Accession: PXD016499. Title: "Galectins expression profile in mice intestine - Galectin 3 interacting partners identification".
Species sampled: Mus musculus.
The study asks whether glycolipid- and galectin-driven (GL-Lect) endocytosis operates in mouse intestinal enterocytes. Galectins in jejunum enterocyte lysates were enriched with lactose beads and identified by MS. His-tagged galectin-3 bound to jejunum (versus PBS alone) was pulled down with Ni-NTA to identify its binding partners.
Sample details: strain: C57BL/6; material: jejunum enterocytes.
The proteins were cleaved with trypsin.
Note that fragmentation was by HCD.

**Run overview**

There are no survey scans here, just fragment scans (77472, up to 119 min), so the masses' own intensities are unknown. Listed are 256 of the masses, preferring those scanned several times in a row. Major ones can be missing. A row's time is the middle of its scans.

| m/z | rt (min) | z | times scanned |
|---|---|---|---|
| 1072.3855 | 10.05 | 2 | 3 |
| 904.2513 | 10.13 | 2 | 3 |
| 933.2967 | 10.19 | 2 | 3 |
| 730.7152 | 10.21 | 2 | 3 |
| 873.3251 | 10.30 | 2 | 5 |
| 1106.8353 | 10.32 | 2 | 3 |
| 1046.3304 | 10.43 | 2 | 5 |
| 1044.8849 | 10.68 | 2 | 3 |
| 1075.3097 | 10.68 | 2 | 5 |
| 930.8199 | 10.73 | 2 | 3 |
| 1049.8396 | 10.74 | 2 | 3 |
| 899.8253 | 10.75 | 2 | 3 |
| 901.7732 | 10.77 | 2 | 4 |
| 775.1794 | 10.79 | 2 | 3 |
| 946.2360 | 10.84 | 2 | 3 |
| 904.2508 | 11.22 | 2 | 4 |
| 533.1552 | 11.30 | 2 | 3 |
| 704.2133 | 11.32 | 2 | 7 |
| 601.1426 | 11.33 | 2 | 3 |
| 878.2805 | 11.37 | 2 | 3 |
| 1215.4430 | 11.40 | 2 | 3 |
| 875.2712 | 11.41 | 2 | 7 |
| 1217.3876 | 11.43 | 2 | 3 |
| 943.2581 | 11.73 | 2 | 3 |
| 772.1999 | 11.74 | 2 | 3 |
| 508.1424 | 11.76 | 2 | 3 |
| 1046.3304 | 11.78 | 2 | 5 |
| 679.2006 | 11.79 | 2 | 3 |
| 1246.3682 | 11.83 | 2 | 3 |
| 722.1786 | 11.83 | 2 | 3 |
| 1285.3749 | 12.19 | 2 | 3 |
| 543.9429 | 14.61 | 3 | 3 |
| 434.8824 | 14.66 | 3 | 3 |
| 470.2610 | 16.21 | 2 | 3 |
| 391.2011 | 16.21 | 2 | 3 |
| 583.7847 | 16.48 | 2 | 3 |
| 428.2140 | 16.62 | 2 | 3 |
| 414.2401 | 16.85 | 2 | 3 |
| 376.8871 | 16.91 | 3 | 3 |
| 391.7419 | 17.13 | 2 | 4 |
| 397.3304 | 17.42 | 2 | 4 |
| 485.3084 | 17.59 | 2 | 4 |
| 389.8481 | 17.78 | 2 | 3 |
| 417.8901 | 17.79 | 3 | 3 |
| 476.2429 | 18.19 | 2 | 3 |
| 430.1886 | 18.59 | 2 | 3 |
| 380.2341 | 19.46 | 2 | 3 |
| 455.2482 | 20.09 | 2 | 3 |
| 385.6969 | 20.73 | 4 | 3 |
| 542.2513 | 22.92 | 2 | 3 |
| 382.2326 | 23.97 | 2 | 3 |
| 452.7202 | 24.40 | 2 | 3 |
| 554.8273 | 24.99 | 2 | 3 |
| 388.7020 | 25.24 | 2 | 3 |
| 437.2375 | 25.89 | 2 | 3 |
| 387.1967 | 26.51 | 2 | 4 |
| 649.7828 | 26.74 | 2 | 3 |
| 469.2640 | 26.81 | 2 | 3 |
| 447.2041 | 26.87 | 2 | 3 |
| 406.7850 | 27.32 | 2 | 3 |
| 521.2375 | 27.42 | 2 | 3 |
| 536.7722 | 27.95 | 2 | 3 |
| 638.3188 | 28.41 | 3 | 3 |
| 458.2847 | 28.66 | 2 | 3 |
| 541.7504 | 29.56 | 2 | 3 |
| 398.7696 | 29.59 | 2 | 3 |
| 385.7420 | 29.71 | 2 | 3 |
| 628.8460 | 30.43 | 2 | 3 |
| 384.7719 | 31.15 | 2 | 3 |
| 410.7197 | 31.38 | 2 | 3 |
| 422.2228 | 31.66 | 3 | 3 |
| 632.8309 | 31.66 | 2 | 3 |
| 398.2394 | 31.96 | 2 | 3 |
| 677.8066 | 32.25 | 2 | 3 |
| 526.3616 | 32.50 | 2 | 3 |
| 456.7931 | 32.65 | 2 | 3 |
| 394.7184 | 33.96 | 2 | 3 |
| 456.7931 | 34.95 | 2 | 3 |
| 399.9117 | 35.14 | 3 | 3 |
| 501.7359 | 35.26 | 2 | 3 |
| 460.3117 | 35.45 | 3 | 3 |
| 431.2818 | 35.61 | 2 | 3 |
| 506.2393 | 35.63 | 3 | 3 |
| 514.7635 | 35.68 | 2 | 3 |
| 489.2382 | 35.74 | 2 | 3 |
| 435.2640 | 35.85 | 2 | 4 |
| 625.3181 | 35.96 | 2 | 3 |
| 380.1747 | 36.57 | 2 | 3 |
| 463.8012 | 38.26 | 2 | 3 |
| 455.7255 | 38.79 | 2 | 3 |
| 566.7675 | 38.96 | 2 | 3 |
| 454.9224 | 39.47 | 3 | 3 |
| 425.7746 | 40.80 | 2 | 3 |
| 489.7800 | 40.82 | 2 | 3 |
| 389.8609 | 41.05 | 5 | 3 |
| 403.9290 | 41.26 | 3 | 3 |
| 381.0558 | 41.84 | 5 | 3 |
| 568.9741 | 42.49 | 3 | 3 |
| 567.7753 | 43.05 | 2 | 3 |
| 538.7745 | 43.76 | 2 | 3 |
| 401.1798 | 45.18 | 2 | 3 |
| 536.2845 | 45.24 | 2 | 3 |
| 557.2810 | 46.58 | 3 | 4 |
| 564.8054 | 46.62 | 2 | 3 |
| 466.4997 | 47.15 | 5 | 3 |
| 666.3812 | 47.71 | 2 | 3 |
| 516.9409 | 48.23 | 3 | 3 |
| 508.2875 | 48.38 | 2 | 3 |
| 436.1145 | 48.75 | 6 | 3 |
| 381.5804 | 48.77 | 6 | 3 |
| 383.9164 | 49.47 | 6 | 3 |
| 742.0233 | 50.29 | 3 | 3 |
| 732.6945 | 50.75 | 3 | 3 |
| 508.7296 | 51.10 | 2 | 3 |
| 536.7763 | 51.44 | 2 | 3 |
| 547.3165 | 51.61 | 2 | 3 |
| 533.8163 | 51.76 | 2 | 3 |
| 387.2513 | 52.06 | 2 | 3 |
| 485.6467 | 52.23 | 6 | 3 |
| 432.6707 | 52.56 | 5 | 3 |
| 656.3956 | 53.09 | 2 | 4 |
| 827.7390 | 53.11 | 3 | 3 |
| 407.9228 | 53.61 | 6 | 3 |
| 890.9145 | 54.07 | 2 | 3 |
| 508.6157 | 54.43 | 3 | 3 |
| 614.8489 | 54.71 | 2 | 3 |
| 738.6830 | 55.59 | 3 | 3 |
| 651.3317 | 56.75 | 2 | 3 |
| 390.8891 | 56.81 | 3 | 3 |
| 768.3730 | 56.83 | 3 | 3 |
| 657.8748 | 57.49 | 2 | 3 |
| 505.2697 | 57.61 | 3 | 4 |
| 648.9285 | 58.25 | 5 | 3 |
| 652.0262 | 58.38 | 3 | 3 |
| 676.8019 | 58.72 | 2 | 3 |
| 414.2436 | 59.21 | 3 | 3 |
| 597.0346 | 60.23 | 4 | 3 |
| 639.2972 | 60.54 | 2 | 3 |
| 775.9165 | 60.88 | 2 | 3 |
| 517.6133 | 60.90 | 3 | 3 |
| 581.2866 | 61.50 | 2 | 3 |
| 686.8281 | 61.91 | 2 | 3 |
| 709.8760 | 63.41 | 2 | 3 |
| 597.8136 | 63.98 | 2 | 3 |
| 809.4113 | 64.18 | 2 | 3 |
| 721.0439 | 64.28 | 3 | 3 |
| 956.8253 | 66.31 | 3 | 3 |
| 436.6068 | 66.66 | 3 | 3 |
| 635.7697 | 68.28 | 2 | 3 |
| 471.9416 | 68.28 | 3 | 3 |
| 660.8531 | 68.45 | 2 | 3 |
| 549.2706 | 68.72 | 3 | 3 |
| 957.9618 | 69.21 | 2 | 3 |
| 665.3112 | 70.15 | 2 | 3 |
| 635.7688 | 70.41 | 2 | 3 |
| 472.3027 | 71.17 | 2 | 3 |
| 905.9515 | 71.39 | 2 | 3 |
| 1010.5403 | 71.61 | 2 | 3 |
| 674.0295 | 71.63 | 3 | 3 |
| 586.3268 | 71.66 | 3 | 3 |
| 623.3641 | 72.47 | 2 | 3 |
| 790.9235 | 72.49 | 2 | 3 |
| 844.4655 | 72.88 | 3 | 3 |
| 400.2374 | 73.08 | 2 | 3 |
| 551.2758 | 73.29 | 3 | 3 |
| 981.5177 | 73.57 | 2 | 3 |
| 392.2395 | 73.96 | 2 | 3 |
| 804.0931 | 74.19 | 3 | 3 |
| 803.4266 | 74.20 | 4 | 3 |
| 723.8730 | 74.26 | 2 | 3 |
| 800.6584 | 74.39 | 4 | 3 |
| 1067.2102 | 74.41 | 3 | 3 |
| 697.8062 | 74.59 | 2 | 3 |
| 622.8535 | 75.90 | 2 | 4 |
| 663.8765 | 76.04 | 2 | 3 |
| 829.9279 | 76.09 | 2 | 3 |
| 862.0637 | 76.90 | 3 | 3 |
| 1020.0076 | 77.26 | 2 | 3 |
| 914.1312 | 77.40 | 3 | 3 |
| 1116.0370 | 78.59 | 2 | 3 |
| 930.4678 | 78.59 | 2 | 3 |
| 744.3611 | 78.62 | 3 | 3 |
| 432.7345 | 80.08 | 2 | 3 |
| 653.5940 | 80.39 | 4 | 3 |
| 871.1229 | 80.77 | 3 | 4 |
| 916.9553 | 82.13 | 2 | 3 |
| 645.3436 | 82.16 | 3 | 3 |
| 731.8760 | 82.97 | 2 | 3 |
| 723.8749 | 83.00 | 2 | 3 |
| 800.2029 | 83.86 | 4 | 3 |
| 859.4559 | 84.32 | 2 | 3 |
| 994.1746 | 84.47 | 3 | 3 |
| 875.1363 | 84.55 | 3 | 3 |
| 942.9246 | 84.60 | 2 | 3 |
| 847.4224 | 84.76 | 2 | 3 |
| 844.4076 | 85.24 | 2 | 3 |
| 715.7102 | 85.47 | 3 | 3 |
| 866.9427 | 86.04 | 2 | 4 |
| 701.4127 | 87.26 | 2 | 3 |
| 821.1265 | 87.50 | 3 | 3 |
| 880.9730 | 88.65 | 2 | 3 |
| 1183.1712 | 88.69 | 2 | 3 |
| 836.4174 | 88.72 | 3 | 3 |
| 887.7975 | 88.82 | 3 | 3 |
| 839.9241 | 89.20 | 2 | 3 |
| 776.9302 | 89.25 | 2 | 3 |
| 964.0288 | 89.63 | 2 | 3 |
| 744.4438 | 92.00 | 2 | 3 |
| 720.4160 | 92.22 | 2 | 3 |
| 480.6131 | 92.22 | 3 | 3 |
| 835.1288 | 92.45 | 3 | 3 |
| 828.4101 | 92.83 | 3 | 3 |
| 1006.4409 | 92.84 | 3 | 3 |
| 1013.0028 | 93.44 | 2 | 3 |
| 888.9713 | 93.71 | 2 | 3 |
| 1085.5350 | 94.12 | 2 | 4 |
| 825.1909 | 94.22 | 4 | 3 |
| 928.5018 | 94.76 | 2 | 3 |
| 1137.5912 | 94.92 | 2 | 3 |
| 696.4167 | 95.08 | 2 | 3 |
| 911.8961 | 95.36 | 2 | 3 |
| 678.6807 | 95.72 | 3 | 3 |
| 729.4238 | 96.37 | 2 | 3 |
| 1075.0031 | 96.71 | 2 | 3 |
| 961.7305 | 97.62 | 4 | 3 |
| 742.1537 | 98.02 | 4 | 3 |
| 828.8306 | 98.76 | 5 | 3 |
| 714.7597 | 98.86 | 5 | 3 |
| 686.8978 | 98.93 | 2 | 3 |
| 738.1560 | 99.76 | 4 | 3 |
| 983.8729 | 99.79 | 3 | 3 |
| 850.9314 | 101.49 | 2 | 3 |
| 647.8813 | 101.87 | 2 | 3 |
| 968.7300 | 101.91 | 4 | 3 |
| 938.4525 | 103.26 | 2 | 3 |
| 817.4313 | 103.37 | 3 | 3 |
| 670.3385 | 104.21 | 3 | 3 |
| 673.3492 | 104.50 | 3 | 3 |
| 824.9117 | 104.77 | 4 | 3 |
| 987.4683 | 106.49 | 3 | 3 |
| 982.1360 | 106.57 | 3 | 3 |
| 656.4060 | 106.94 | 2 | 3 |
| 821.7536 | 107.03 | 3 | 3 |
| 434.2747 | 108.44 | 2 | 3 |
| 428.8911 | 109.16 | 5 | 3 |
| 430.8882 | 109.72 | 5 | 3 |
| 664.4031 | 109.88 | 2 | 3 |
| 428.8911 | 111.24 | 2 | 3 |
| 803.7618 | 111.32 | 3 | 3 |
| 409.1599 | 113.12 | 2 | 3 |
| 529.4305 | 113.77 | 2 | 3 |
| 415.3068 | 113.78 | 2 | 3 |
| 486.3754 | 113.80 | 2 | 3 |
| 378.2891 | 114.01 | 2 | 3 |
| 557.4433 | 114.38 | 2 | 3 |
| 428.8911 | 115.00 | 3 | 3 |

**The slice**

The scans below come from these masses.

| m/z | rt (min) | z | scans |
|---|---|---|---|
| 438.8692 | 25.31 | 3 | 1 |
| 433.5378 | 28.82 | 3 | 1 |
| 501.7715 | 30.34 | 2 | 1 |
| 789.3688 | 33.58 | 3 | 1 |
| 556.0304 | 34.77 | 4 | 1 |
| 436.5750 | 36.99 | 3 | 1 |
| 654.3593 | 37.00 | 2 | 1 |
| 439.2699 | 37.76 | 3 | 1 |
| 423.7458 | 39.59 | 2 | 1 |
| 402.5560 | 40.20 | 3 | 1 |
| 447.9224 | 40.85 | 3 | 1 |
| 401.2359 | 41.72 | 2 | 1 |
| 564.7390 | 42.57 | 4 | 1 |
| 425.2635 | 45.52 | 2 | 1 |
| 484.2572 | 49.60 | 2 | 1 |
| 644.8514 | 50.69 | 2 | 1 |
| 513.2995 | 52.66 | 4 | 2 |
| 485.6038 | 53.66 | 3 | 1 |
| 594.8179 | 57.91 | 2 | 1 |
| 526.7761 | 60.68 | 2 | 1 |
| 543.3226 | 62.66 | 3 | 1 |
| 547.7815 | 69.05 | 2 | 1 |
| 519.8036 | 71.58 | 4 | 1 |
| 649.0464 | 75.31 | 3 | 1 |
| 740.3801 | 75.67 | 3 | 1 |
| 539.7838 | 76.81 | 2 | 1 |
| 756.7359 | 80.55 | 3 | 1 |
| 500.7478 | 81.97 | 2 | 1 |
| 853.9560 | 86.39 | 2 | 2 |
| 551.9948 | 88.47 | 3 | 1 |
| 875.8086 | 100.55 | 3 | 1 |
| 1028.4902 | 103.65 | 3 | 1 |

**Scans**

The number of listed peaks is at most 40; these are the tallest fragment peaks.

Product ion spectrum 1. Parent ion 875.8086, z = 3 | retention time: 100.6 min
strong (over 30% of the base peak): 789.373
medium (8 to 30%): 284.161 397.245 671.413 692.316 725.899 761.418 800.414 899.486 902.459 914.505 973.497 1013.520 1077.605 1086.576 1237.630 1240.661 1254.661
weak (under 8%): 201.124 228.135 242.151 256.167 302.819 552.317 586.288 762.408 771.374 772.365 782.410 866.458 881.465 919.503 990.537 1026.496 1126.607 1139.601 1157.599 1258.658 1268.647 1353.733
Peaks accounted for: y7 at 692.32, y8 at 789.37, y9 at 902.46, y10 at 973.50, y11 at 1086.58, y12 at 1157.60, y13 at 1258.66, b6 at 586.29, b8 at 800.41, b9 at 899.49, b10 at 1013.52, b11 at 1126.61, b12 at 1254.66, y8-H2O at 771.37, y12-H2O at 1139.60, y13-H2O at 1240.66, y14-H2O at 1353.73, b8-H2O at 782.41, b9-H2O at 881.47, b12-NH3 at 1237.63, internal NL at 228.14, internal LQ at 242.15, internal ALA at 256.17
Potential peptides:
  VGSNDLTLVNLQLTALALPGAENSSK 99%

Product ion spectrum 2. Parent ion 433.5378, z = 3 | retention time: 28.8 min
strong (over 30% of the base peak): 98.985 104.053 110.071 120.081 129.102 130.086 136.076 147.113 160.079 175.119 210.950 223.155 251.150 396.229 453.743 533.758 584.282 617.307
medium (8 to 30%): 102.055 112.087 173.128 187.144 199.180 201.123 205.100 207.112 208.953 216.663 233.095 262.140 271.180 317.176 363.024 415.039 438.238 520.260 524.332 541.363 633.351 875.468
Peaks accounted for: y1 at 175.12, y4++ at 271.18, y6++ at 396.23, y7++ at 453.74, y8++ at 533.76, y9++ at 584.28, b2 at 233.10, y4-NH3 at 524.33, a2 at 205.10, immonium M at 104.05, immonium R-NH3 at 112.09, immonium Y at 136.08
Potential peptides:
  MTC(cam)DSYPIRR 99%

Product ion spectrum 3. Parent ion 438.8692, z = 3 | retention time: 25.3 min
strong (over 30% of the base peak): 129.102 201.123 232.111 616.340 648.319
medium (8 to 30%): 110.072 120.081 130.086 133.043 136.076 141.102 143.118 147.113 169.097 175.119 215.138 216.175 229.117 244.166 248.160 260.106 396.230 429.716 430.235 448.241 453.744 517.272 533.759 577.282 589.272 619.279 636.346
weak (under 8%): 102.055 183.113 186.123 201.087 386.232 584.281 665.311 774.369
Relative to scan 2, the neutral mass is about 15.99 Da heavier. Shared peaks include that scan's y1, y6++, y7++, y8++ and y9++.
Peaks accounted for: y1 at 175.12, y6++ at 396.23, y7++ at 453.74, y8++ at 533.76, y9++ at 584.28, immonium C(cam) at 133.04, immonium Y at 136.08
Potential peptides:
  M(ox)TC(cam)DSYPIRR 90%

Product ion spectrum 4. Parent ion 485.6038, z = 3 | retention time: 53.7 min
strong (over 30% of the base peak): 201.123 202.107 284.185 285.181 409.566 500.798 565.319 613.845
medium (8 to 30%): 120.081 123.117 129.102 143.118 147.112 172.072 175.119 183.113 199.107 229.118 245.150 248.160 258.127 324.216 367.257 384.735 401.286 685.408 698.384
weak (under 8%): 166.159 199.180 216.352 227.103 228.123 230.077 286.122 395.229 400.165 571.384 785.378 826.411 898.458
Peaks accounted for: y1 at 175.12, y3 at 401.29, y8++ at 500.80, y9++ at 565.32, y10++ at 613.85, y10+++ at 409.57, b2 at 229.12, a2 at 201.12
Potential peptides:
  EVPESLRQDLLR 90%

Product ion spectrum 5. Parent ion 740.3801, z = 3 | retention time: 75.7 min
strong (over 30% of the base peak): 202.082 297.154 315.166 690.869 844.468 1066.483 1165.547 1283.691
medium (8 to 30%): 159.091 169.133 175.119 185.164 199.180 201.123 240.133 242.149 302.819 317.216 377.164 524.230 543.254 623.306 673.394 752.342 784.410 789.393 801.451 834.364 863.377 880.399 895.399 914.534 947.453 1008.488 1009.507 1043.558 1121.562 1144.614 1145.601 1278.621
Peaks accounted for: y3 at 317.22, y6 at 673.39, y7 at 801.45, y8 at 914.53, y9 at 1043.56, y10 at 1144.61, b7 at 834.36, b8 at 947.45, y7-NH3 at 784.41, b2-H2O at 240.13
Potential peptides:
  EKDTSC(cam)LLQTELQQVEGLK 90%
Another precursor seems to contribute: NSIVWQEVFDDK, 2+, precursor 740.36. Ions: b2 at 202.08, b3 at 315.17, y3 at 377.16, y5 at 623.31, y6 at 752.34, y7 at 880.40, y8 at 1066.48, y9 at 1165.55

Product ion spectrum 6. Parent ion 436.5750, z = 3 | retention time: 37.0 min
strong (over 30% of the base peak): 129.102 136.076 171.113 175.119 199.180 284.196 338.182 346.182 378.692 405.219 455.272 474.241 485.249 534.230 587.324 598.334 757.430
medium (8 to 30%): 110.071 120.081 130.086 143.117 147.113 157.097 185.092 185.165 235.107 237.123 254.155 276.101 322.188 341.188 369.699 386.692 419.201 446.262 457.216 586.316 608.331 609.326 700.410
Peaks accounted for: y1 at 147.11, y4 at 446.26, y5 at 609.33, b4 at 455.27, y1-H2O at 129.10, y1-NH3 at 130.09, y6-H2O++ at 369.70, immonium F at 120.08, immonium Y at 136.08
Potential peptides:
  LRGQPFYAVEK 90%

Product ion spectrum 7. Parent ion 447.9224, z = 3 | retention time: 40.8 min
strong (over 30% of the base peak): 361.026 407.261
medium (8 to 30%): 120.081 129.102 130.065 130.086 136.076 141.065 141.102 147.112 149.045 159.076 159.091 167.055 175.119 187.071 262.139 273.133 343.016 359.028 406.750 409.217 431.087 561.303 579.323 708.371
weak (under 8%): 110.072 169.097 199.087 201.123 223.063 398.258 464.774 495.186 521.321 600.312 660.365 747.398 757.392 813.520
Peaks accounted for: y1 at 147.11, y7 at 813.52, y7++ at 407.26, y8++ at 464.77, y9++ at 521.32, y1-H2O at 129.10, y1-NH3 at 130.09, y7-H2O++ at 398.26, a2 at 273.13, immonium W at 159.09
Potential peptides:
  NWLDPAKEIKK 90%

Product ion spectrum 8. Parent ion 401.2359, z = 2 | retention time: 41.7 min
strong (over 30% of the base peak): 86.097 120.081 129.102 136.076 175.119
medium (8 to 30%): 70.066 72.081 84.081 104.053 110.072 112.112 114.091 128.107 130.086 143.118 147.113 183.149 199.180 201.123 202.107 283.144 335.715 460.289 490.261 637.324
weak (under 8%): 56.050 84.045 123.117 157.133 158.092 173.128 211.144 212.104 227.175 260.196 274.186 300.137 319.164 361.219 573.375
Peaks accounted for: y1 at 175.12, y3 at 361.22, y4 at 460.29, y5 at 573.38, y6++ at 335.72, y1-NH3 at 158.09, immonium P at 70.07, immonium V at 72.08, immonium L/I at 86.10, immonium M at 104.05
Potential peptides:
  MPLVVSR 98%

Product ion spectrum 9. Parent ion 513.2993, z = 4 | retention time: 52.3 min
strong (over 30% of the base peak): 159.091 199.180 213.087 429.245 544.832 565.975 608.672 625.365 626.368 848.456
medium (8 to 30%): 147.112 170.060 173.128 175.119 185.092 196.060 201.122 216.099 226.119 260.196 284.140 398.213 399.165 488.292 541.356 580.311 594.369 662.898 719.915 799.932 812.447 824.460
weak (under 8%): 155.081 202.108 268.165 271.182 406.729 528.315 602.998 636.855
Peaks accounted for: y1 at 175.12, y4 at 541.36, y4++ at 271.18, y8++ at 488.29, y9++ at 544.83, y10++ at 594.37, y11++ at 662.90, y12++ at 719.92, y13++ at 799.93, y14++ at 848.46, y14+++ at 565.98, y15+++ at 608.67, a2 at 199.18
Potential peptides:
  IIKPC(cam)NHVLSLSFPIRR 99%
Another precursor seems to contribute: DPWPVPQGK, 2+, precursor 512.27. Ions: y1 at 147.11, b2 at 213.09, b3 at 399.17, y4 at 429.25, y5 at 528.32, y6 at 625.37

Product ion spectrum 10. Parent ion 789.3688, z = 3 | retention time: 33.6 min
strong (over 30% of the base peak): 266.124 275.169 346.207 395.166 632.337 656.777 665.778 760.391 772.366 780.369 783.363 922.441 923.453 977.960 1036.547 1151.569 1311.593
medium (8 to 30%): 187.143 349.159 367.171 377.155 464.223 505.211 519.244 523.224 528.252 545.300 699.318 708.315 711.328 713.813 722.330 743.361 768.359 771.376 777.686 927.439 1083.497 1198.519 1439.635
Peaks accounted for: y3 at 275.17, y4 at 346.21, y6 at 545.30, y7 at 632.34, y8 at 760.39, y9 at 923.45, y10 at 1036.55, y11 at 1151.57, y12 at 1311.59, y13 at 1439.64, y17++ at 922.44, y20++ at 1083.50, b4 at 395.17, b5 at 523.22, b9 at 927.44, b9++ at 464.22, b10++ at 528.25, b12++ at 665.78, b13++ at 722.33, y8-NH3 at 743.36, y13-H2O++ at 711.33, y18-NH3++ at 977.96, b4-H2O at 377.16, b5-H2O at 505.21, b8-H2O at 772.37, b10-H2O++ at 519.24, b11-NH3 at 1198.52, b12-H2O++ at 656.78, b13-NH3++ at 713.81, a4 at 367.17, precursor-H2O+++ at 783.36, internal HQ at 266.12
Potential peptides:
  EAGHQGPLHQC(cam)DIYQSAQAGAK 99%

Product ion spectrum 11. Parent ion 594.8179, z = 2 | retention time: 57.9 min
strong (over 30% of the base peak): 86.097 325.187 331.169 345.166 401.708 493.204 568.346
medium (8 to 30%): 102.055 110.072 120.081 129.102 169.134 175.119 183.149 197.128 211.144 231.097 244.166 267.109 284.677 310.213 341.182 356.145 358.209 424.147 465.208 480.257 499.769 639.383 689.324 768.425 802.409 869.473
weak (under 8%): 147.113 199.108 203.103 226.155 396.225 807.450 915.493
Peaks accounted for: y1 at 175.12, y6 at 807.45, immonium L/I at 86.10, immonium F at 120.08
Potential peptides:
  (pyro)-QGGRPIQFFR 60%
  anything else 40%

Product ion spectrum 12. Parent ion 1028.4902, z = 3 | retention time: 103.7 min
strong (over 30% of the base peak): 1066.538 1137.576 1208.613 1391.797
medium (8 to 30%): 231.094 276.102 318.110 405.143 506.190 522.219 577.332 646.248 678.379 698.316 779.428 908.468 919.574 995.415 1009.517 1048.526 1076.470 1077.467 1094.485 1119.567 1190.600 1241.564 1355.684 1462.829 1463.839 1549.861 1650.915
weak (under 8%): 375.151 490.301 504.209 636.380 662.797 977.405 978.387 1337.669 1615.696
Peaks accounted for: y4 at 490.30, y5 at 577.33, y6 at 678.38, y7 at 779.43, y8 at 908.47, y9 at 1009.52, y10 at 1066.54, y11 at 1137.58, y12 at 1208.61, y13 at 1355.68, b8 at 995.42, b9 at 1094.49, b14 at 1615.70, y10-H2O at 1048.53, y11-H2O at 1119.57, y12-H2O at 1190.60, y13-H2O at 1337.67, b8-H2O at 977.41, b8-NH3 at 978.39, b9-H2O at 1076.47, internal TASD at 375.15, b9-H2O isotope at 1077.47
Potential peptides:
  TEFTC(cam)ENLVFTASDLFAAGTETTSTTLR 99%

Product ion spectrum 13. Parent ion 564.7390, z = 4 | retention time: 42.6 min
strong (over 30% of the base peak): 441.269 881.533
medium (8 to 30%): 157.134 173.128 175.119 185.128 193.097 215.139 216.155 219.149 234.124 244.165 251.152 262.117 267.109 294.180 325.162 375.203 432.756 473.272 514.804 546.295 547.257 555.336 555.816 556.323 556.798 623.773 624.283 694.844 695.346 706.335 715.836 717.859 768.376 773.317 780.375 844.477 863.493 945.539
Peaks accounted for: no ion series assigned
Potential peptides: unassigned

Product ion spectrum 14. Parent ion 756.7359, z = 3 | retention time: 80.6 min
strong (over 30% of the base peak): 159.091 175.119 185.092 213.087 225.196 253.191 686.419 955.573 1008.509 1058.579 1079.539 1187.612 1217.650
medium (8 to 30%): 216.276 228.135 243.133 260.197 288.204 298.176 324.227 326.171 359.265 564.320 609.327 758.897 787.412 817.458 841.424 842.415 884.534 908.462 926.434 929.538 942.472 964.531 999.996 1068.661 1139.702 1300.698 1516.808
Peaks accounted for: y1 at 175.12, y4 at 564.32, y10 at 1217.65, y10++ at 609.33, y13 at 1516.81, y13++ at 758.90, y14++ at 787.41, y17++ at 908.46, y19++ at 1008.51, b2 at 253.19, b3 at 324.23, y11-H2O at 1300.70, y19-NH3++ at 1000.00, a2 at 225.20
Potential peptides:
  (+26)-IIAEGANGPTTPEADKIFLER 35%
  anything else 65%

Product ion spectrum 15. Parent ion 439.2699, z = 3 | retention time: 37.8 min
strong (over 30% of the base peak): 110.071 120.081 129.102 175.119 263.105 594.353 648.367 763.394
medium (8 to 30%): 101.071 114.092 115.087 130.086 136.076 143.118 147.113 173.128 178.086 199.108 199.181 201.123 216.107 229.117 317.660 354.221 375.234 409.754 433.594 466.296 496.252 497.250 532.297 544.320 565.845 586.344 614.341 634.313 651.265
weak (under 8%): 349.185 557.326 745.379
Peaks accounted for: y1 at 175.12, y7++ at 409.75, y8++ at 466.30, y10++ at 565.85, y11++ at 594.35, y4-NH3 at 532.30, y10-NH3++ at 557.33, b3-H2O++ at 120.08, b8-H2O++ at 375.23, precursor-NH3+++ at 433.59, immonium Q at 101.07
Potential peptides:
  KGAQLGLVAFRR 90%

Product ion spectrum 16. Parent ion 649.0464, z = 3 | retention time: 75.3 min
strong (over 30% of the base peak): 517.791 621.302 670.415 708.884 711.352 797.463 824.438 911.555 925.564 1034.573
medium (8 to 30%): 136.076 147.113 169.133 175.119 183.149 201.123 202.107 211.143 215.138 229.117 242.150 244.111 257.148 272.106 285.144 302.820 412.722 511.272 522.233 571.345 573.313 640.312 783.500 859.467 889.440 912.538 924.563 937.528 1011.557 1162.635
Peaks accounted for: y1 at 175.12, y4 at 511.27, y5 at 640.31, y6 at 711.35, y7 at 824.44, y7++ at 412.72, y8 at 937.53, y9 at 1034.57, y9++ at 517.79, y10 at 1162.64, b5 at 571.35, b6 at 670.42, b7 at 783.50, b8 at 911.56, y10-NH3++ at 573.31, internal PL-CO at 183.15, internal ID-CO at 201.12, internal PL at 211.14, internal TL at 215.14, internal ID at 229.12, internal LQ at 242.15
Potential peptides:
  KTLIDVLQPLIAEHQAR 99%

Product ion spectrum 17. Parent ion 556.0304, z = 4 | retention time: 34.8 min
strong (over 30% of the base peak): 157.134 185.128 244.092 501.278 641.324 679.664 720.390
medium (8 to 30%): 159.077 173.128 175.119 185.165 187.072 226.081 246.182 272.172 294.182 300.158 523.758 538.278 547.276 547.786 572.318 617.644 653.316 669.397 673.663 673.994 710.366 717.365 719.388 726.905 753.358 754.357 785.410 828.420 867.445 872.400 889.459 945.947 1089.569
Peaks accounted for: y2 at 294.18, y9 at 1089.57, y13++ at 785.41, y16+++ at 617.64, y17+++ at 641.32, y18+++ at 679.66, y19+++ at 717.37, b2 at 185.13, b3 at 300.16, a2 at 157.13
Potential peptides:
  ALDASGHHETLGEEQRPVFK 90%
Another precursor seems to contribute: DAGM(ox)FAPTQR, 2+, precursor 555.26. Ions: y1 at 175.12, b2 at 187.07, b3 at 244.09, y4 at 501.28, y5 at 572.32, y6 at 719.39

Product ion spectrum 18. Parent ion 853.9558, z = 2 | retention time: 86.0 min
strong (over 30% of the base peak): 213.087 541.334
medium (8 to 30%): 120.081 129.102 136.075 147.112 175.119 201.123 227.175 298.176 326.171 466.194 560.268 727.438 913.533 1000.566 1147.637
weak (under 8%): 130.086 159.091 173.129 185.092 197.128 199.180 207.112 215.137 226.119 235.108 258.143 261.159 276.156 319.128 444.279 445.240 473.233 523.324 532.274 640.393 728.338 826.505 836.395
Peaks accounted for: y1 at 147.11, y4 at 444.28, y5 at 541.33, y6 at 640.39, y7 at 727.44, y8 at 826.51, y9 at 913.53, y10 at 1000.57, y11 at 1147.64, b2 at 235.11, b5 at 560.27, y1-H2O at 129.10, y1-NH3 at 130.09, y5-H2O at 523.32, a2 at 207.11, a5 at 532.27, internal SL-CO at 173.13, internal SP at 185.09, internal VP at 197.13, internal SL at 201.12, internal PD at 213.09, internal IF at 261.16, internal PSL at 298.18, internal PDI at 326.17, immonium F at 120.08
Potential peptides:
  FSPDIFSSVSVPPSLK 99%

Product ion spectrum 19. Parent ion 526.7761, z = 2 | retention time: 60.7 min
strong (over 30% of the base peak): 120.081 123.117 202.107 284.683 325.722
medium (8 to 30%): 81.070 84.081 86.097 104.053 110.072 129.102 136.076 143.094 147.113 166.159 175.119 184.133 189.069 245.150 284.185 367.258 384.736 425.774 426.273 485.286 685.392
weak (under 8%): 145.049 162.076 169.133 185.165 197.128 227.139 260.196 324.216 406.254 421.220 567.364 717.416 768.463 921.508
Peaks accounted for: y1 at 147.11, y2 at 260.20, y7 at 717.42, y9 at 921.51, b2 at 189.07, y1-H2O at 129.10, immonium K-NH3 at 84.08, immonium L/I at 86.10, immonium M at 104.05, immonium F at 120.08
Potential peptides:
  MGFGGTLEIK 99%

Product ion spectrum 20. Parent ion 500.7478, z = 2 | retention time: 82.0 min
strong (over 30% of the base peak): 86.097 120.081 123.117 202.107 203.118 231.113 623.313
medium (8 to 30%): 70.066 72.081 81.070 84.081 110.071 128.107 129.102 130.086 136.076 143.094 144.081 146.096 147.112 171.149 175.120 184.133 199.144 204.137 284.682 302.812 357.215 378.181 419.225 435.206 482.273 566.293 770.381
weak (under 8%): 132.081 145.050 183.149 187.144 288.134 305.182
Peaks accounted for: y1 at 147.11, y2 at 204.14, y3 at 305.18, y5 at 419.23, y6 at 566.29, y7 at 623.31, y8 at 770.38, b2 at 231.11, b3 at 378.18, b4 at 435.21, y1-H2O at 129.10, y1-NH3 at 130.09, a1 at 146.10, a2 at 203.12, immonium K-NH3 at 84.08, immonium F at 120.08
Potential peptides:
  (+26)-FGFGFGGTGK 85%
  anything else 15%

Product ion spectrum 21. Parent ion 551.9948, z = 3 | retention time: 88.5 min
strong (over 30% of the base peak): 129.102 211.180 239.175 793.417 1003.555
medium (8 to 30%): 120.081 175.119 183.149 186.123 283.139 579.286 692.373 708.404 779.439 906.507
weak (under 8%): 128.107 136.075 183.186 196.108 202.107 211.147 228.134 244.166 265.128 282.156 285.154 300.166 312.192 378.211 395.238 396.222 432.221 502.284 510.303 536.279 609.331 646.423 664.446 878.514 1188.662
Peaks accounted for: y1 at 175.12, y3 at 432.22, y4 at 579.29, y5 at 692.37, y6 at 793.42, y7 at 906.51, y8 at 1003.56, y8++ at 502.28, y10 at 1188.66, y12++ at 708.40, b2 at 239.18, a2 at 211.18, internal GK at 186.12, internal IN at 228.13, internal ING at 285.15, internal NGK at 300.17, internal PIT at 312.19, immonium F at 120.08
Potential peptides:
  (+26)-LVINGKPITIFQER 85%
  anything else 15%

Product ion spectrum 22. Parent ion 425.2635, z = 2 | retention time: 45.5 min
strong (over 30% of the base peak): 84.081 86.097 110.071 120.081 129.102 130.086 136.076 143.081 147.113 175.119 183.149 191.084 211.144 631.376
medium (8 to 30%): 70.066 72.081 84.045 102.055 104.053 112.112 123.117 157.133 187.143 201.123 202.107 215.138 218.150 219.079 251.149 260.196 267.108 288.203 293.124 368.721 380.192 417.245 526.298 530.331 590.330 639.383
Peaks accounted for: y1 at 147.11, y2 at 260.20, y4 at 526.30, y5 at 639.38, b2 at 211.14, b5 at 590.33, y1-H2O at 129.10, y1-NH3 at 130.09, a1 at 112.11, a2 at 183.15, internal LHE at 380.19, immonium E-H2O at 84.05, immonium K-NH3 at 84.08, immonium L/I at 86.10, immonium E at 102.06, immonium H at 110.07
Potential peptides:
  (+26)-LALHELK 80%
  anything else 20%

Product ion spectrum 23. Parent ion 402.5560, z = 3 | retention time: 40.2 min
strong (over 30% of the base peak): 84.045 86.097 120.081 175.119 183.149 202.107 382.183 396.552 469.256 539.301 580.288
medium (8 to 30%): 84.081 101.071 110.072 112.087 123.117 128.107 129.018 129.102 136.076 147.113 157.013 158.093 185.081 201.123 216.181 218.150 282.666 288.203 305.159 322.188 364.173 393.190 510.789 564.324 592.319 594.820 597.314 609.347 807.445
Peaks accounted for: y1 at 175.12, y2 at 322.19, y3 at 469.26, y4 at 597.31, y6 at 807.45, y8++ at 510.79, y9++ at 539.30, b6 at 609.35, y2-NH3 at 305.16, y4-NH3 at 580.29, b4-NH3 at 382.18, b6-NH3 at 592.32, a1 at 101.07, a2 at 158.09, precursor-H2O+++ at 396.55, immonium Q-NH3 at 84.05, immonium L/I at 86.10, immonium R-NH3 at 112.09, immonium F at 120.08
Potential peptides:
  QGGRPIQFFR 99%

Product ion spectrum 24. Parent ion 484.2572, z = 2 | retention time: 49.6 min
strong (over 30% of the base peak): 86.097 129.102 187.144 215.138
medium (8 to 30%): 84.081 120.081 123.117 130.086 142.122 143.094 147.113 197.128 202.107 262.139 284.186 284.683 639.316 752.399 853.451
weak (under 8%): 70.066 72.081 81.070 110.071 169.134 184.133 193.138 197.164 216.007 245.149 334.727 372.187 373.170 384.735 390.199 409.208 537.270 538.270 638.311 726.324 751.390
Peaks accounted for: y1 at 147.11, y2 at 262.14, y3 at 409.21, y5 at 726.32, y1-H2O at 129.10, y1-NH3 at 130.09, immonium K-NH3 at 84.08, immonium L/I at 86.10, immonium F at 120.08
Potential peptides:
  KIWMFDK 99%

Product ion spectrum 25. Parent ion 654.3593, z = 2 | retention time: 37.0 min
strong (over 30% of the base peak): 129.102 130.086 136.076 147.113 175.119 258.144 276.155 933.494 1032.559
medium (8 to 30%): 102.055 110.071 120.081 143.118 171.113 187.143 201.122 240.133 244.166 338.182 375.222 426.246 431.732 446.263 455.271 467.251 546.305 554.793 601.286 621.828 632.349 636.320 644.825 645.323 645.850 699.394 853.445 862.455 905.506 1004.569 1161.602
The same neutral mass as scan 6, at another charge and at about the same time. Recurring here: scan 6's b4, y1 and y4.
Peaks accounted for: y1 at 147.11, y2 at 276.16, y3 at 375.22, y4 at 446.26, y7 at 853.45, b4 at 455.27, b6 at 699.39, b7 at 862.46, b7++ at 431.73, b8 at 933.49, b8++ at 467.25, b9 at 1032.56, b10 at 1161.60, y1-H2O at 129.10, y1-NH3 at 130.09, y2-H2O at 258.14, a9 at 1004.57, precursor-NH3++ at 645.85, internal AV-CO at 143.12, internal AV at 171.11, immonium E at 102.06, immonium F at 120.08, immonium Y at 136.08
Potential peptides:
  LRGQPFYAVEK 98%

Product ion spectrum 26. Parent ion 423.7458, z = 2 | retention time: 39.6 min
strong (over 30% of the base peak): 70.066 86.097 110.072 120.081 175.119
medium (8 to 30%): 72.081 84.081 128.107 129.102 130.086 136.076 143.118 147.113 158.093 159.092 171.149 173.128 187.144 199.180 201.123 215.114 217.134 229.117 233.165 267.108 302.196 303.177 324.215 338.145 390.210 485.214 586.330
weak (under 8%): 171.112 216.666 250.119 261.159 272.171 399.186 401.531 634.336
Peaks accounted for: y1 at 175.12, y2 at 272.17, y5 at 586.33, b2 at 261.16, y1-NH3 at 158.09, a2 at 233.17, internal TV-CO at 173.13, internal TV at 201.12, immonium P at 70.07, immonium V at 72.08, immonium L/I at 86.10, immonium F at 120.08
Potential peptides:
  IFTVNPR 85%
  anything else 15%
Another precursor seems to contribute: HEAFM(ox)PFSAGR, 3+, precursor 422.53. Ions: b2 at 267.11, y3 at 303.18, b3 at 338.15, y4 at 390.21, b4 at 485.21

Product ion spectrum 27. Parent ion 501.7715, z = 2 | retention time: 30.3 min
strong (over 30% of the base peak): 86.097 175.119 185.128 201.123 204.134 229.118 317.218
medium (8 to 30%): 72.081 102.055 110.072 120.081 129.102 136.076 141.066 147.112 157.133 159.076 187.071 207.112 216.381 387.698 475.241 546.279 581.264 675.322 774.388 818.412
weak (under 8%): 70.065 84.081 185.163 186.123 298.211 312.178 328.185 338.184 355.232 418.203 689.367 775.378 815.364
Peaks accounted for: y1 at 175.12, y2 at 312.18, y5 at 689.37, y6 at 818.41, b2 at 185.13, a2 at 157.13, immonium L/I at 86.10, immonium E at 102.06, immonium H at 110.07, immonium Y at 136.08
Potential peptides:
  LAETYLHR 95%

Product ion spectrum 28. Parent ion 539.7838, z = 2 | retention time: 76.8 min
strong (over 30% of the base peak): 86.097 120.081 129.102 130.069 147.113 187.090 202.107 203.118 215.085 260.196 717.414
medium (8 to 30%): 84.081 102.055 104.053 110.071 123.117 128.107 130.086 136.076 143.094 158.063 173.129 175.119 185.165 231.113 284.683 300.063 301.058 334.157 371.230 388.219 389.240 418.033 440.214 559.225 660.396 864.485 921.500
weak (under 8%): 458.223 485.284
Relative to scan 19, this peptide measures about 26.02 Da heavier. Shared peaks include scan 19's y1, y2, y7 and y9. Moved by the same mass: scan 19's b2 to 215.09.
Peaks accounted for: y1 at 147.11, y2 at 260.20, y3 at 389.24, y6 at 660.40, y7 at 717.41, y8 at 864.49, y9 at 921.50, b1 at 158.06, b2 at 215.09, y1-H2O at 129.10, y1-NH3 at 130.09, y3-H2O at 371.23, a1 at 130.07, a2 at 187.09, a3 at 334.16, immonium K-NH3 at 84.08, immonium L/I at 86.10, immonium E at 102.06, immonium M at 104.05, immonium F at 120.08
Potential peptides:
  (+26)-MGFGGTLEIK 85%
  anything else 15%

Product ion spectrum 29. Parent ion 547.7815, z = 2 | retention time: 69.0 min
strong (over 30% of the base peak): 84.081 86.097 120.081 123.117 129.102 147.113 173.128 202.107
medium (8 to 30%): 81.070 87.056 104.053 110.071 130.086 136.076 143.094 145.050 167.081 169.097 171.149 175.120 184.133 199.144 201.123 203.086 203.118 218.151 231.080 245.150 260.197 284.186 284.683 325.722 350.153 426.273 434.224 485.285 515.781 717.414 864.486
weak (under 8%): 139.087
Peaks accounted for: y1 at 147.11, y2 at 260.20, y7 at 717.41, y8 at 864.49, b2 at 231.08, y1-H2O at 129.10, y1-NH3 at 130.09, b2-CH4SO at 167.08, a2 at 203.09, a3 at 350.15, precursor-CH4SO++ at 515.78, immonium K-NH3 at 84.08, immonium L/I at 86.10, immonium M at 104.05, immonium F at 120.08
Potential peptides:
  (+26)-M(ox)GFGGTLEIK 35%
  anything else 65%

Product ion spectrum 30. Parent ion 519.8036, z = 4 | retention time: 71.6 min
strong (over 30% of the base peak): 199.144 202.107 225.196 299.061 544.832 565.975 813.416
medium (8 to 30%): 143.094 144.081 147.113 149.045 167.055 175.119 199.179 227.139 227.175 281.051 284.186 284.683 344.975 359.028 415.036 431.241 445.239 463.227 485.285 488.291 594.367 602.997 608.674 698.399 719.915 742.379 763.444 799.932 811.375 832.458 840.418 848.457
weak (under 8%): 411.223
Relative to scan 9, this peptide measures about 26.02 Da heavier. Shared peaks include scan 9's y8++, y9++, y10++, y12++, y13++, y14++, y14+++ and y15+++.
Peaks accounted for: y1 at 175.12, y8++ at 488.29, y9++ at 544.83, y10++ at 594.37, y12++ at 719.92, y13++ at 799.93, y14++ at 848.46, y14+++ at 565.98, y15+++ at 608.67, b7++ at 445.24, a2 at 225.20
Potential peptides:
  (+26)-IIKPC(cam)NHVLSLSFPIRR 75%
  anything else 25%

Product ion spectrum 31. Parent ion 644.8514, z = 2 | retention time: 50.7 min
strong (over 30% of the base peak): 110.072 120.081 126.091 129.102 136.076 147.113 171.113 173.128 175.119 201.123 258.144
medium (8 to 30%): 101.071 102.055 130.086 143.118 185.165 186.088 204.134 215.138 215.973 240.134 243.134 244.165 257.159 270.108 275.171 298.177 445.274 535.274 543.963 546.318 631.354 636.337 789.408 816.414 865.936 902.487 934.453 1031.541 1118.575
Peaks accounted for: y1 at 147.11, y2 at 275.17, y4 at 445.27, y5 at 631.35, y9 at 1031.54, y10 at 1118.58, b1 at 171.11, b2 at 258.14, y1-H2O at 129.10, y1-NH3 at 130.09, y2-H2O at 257.16, b2-H2O at 240.13, a1 at 143.12, precursor-NH3++ at 636.34, immonium Q at 101.07
Potential peptides:
  (ac)-KSADTLWGIQK 90%

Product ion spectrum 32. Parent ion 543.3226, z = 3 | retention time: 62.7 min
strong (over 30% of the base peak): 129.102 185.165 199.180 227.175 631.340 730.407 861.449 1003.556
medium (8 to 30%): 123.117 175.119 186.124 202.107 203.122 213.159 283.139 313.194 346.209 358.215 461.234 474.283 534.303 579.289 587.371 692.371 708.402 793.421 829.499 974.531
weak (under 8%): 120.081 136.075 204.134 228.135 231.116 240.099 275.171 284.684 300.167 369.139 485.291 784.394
Relative to scan 21, this peptide measures about 26.02 Da lighter. The peaks in common include scan 21's y1, y4, y5, y6, y8 and y12++. Shifted by that mass: scan 21's b2 to 213.16.
Peaks accounted for: y1 at 175.12, y4 at 579.29, y5 at 692.37, y6 at 793.42, y8 at 1003.56, y12++ at 708.40, b2 at 213.16, a2 at 185.17, internal NGK at 300.17, immonium F at 120.08
Potential peptides:
  LVINGKPITIFQER 90%

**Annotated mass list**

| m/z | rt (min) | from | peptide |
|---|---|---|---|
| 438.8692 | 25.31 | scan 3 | M(ox)TC(cam)DSYPIRR |
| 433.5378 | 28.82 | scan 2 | MTC(cam)DSYPIRR |
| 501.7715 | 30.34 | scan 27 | LAETYLHR |
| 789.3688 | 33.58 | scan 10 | EAGHQGPLHQC(cam)DIYQSAQAGAK |
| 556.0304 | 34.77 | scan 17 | ALDASGHHETLGEEQRPVFK |
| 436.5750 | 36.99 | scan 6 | LRGQPFYAVEK |
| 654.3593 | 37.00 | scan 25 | LRGQPFYAVEK |
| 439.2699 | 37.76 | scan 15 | KGAQLGLVAFRR |
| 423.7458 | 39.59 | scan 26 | IFTVNPR |
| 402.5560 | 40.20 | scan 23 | QGGRPIQFFR |
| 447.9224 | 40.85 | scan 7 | NWLDPAKEIKK |
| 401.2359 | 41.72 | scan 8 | MPLVVSR |
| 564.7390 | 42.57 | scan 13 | unlabelled |
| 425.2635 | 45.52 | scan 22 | (+26)-LALHELK (uncertain) |
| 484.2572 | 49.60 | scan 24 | KIWMFDK |
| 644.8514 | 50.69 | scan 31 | (ac)-KSADTLWGIQK |
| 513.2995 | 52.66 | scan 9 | IIKPC(cam)NHVLSLSFPIRR |
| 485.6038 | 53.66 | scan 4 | EVPESLRQDLLR |
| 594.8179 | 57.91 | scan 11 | (pyro)-QGGRPIQFFR (uncertain) |
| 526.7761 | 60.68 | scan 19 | MGFGGTLEIK |
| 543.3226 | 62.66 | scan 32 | LVINGKPITIFQER |
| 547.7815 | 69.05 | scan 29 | (+26)-M(ox)GFGGTLEIK (only a guess) |
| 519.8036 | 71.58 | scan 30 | (+26)-IIKPC(cam)NHVLSLSFPIRR (uncertain) |
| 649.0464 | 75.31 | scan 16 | KTLIDVLQPLIAEHQAR |
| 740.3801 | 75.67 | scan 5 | EKDTSC(cam)LLQTELQQVEGLK |
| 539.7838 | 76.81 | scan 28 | (+26)-MGFGGTLEIK |
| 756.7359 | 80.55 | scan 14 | (+26)-IIAEGANGPTTPEADKIFLER (only a guess) |
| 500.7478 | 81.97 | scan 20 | (+26)-FGFGFGGTGK |
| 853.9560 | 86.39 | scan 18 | FSPDIFSSVSVPPSLK |
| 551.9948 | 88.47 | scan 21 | (+26)-LVINGKPITIFQER |
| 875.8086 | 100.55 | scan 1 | VGSNDLTLVNLQLTALALPGAENSSK |
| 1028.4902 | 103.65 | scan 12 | TEFTC(cam)ENLVFTASDLFAAGTETTSTTLR |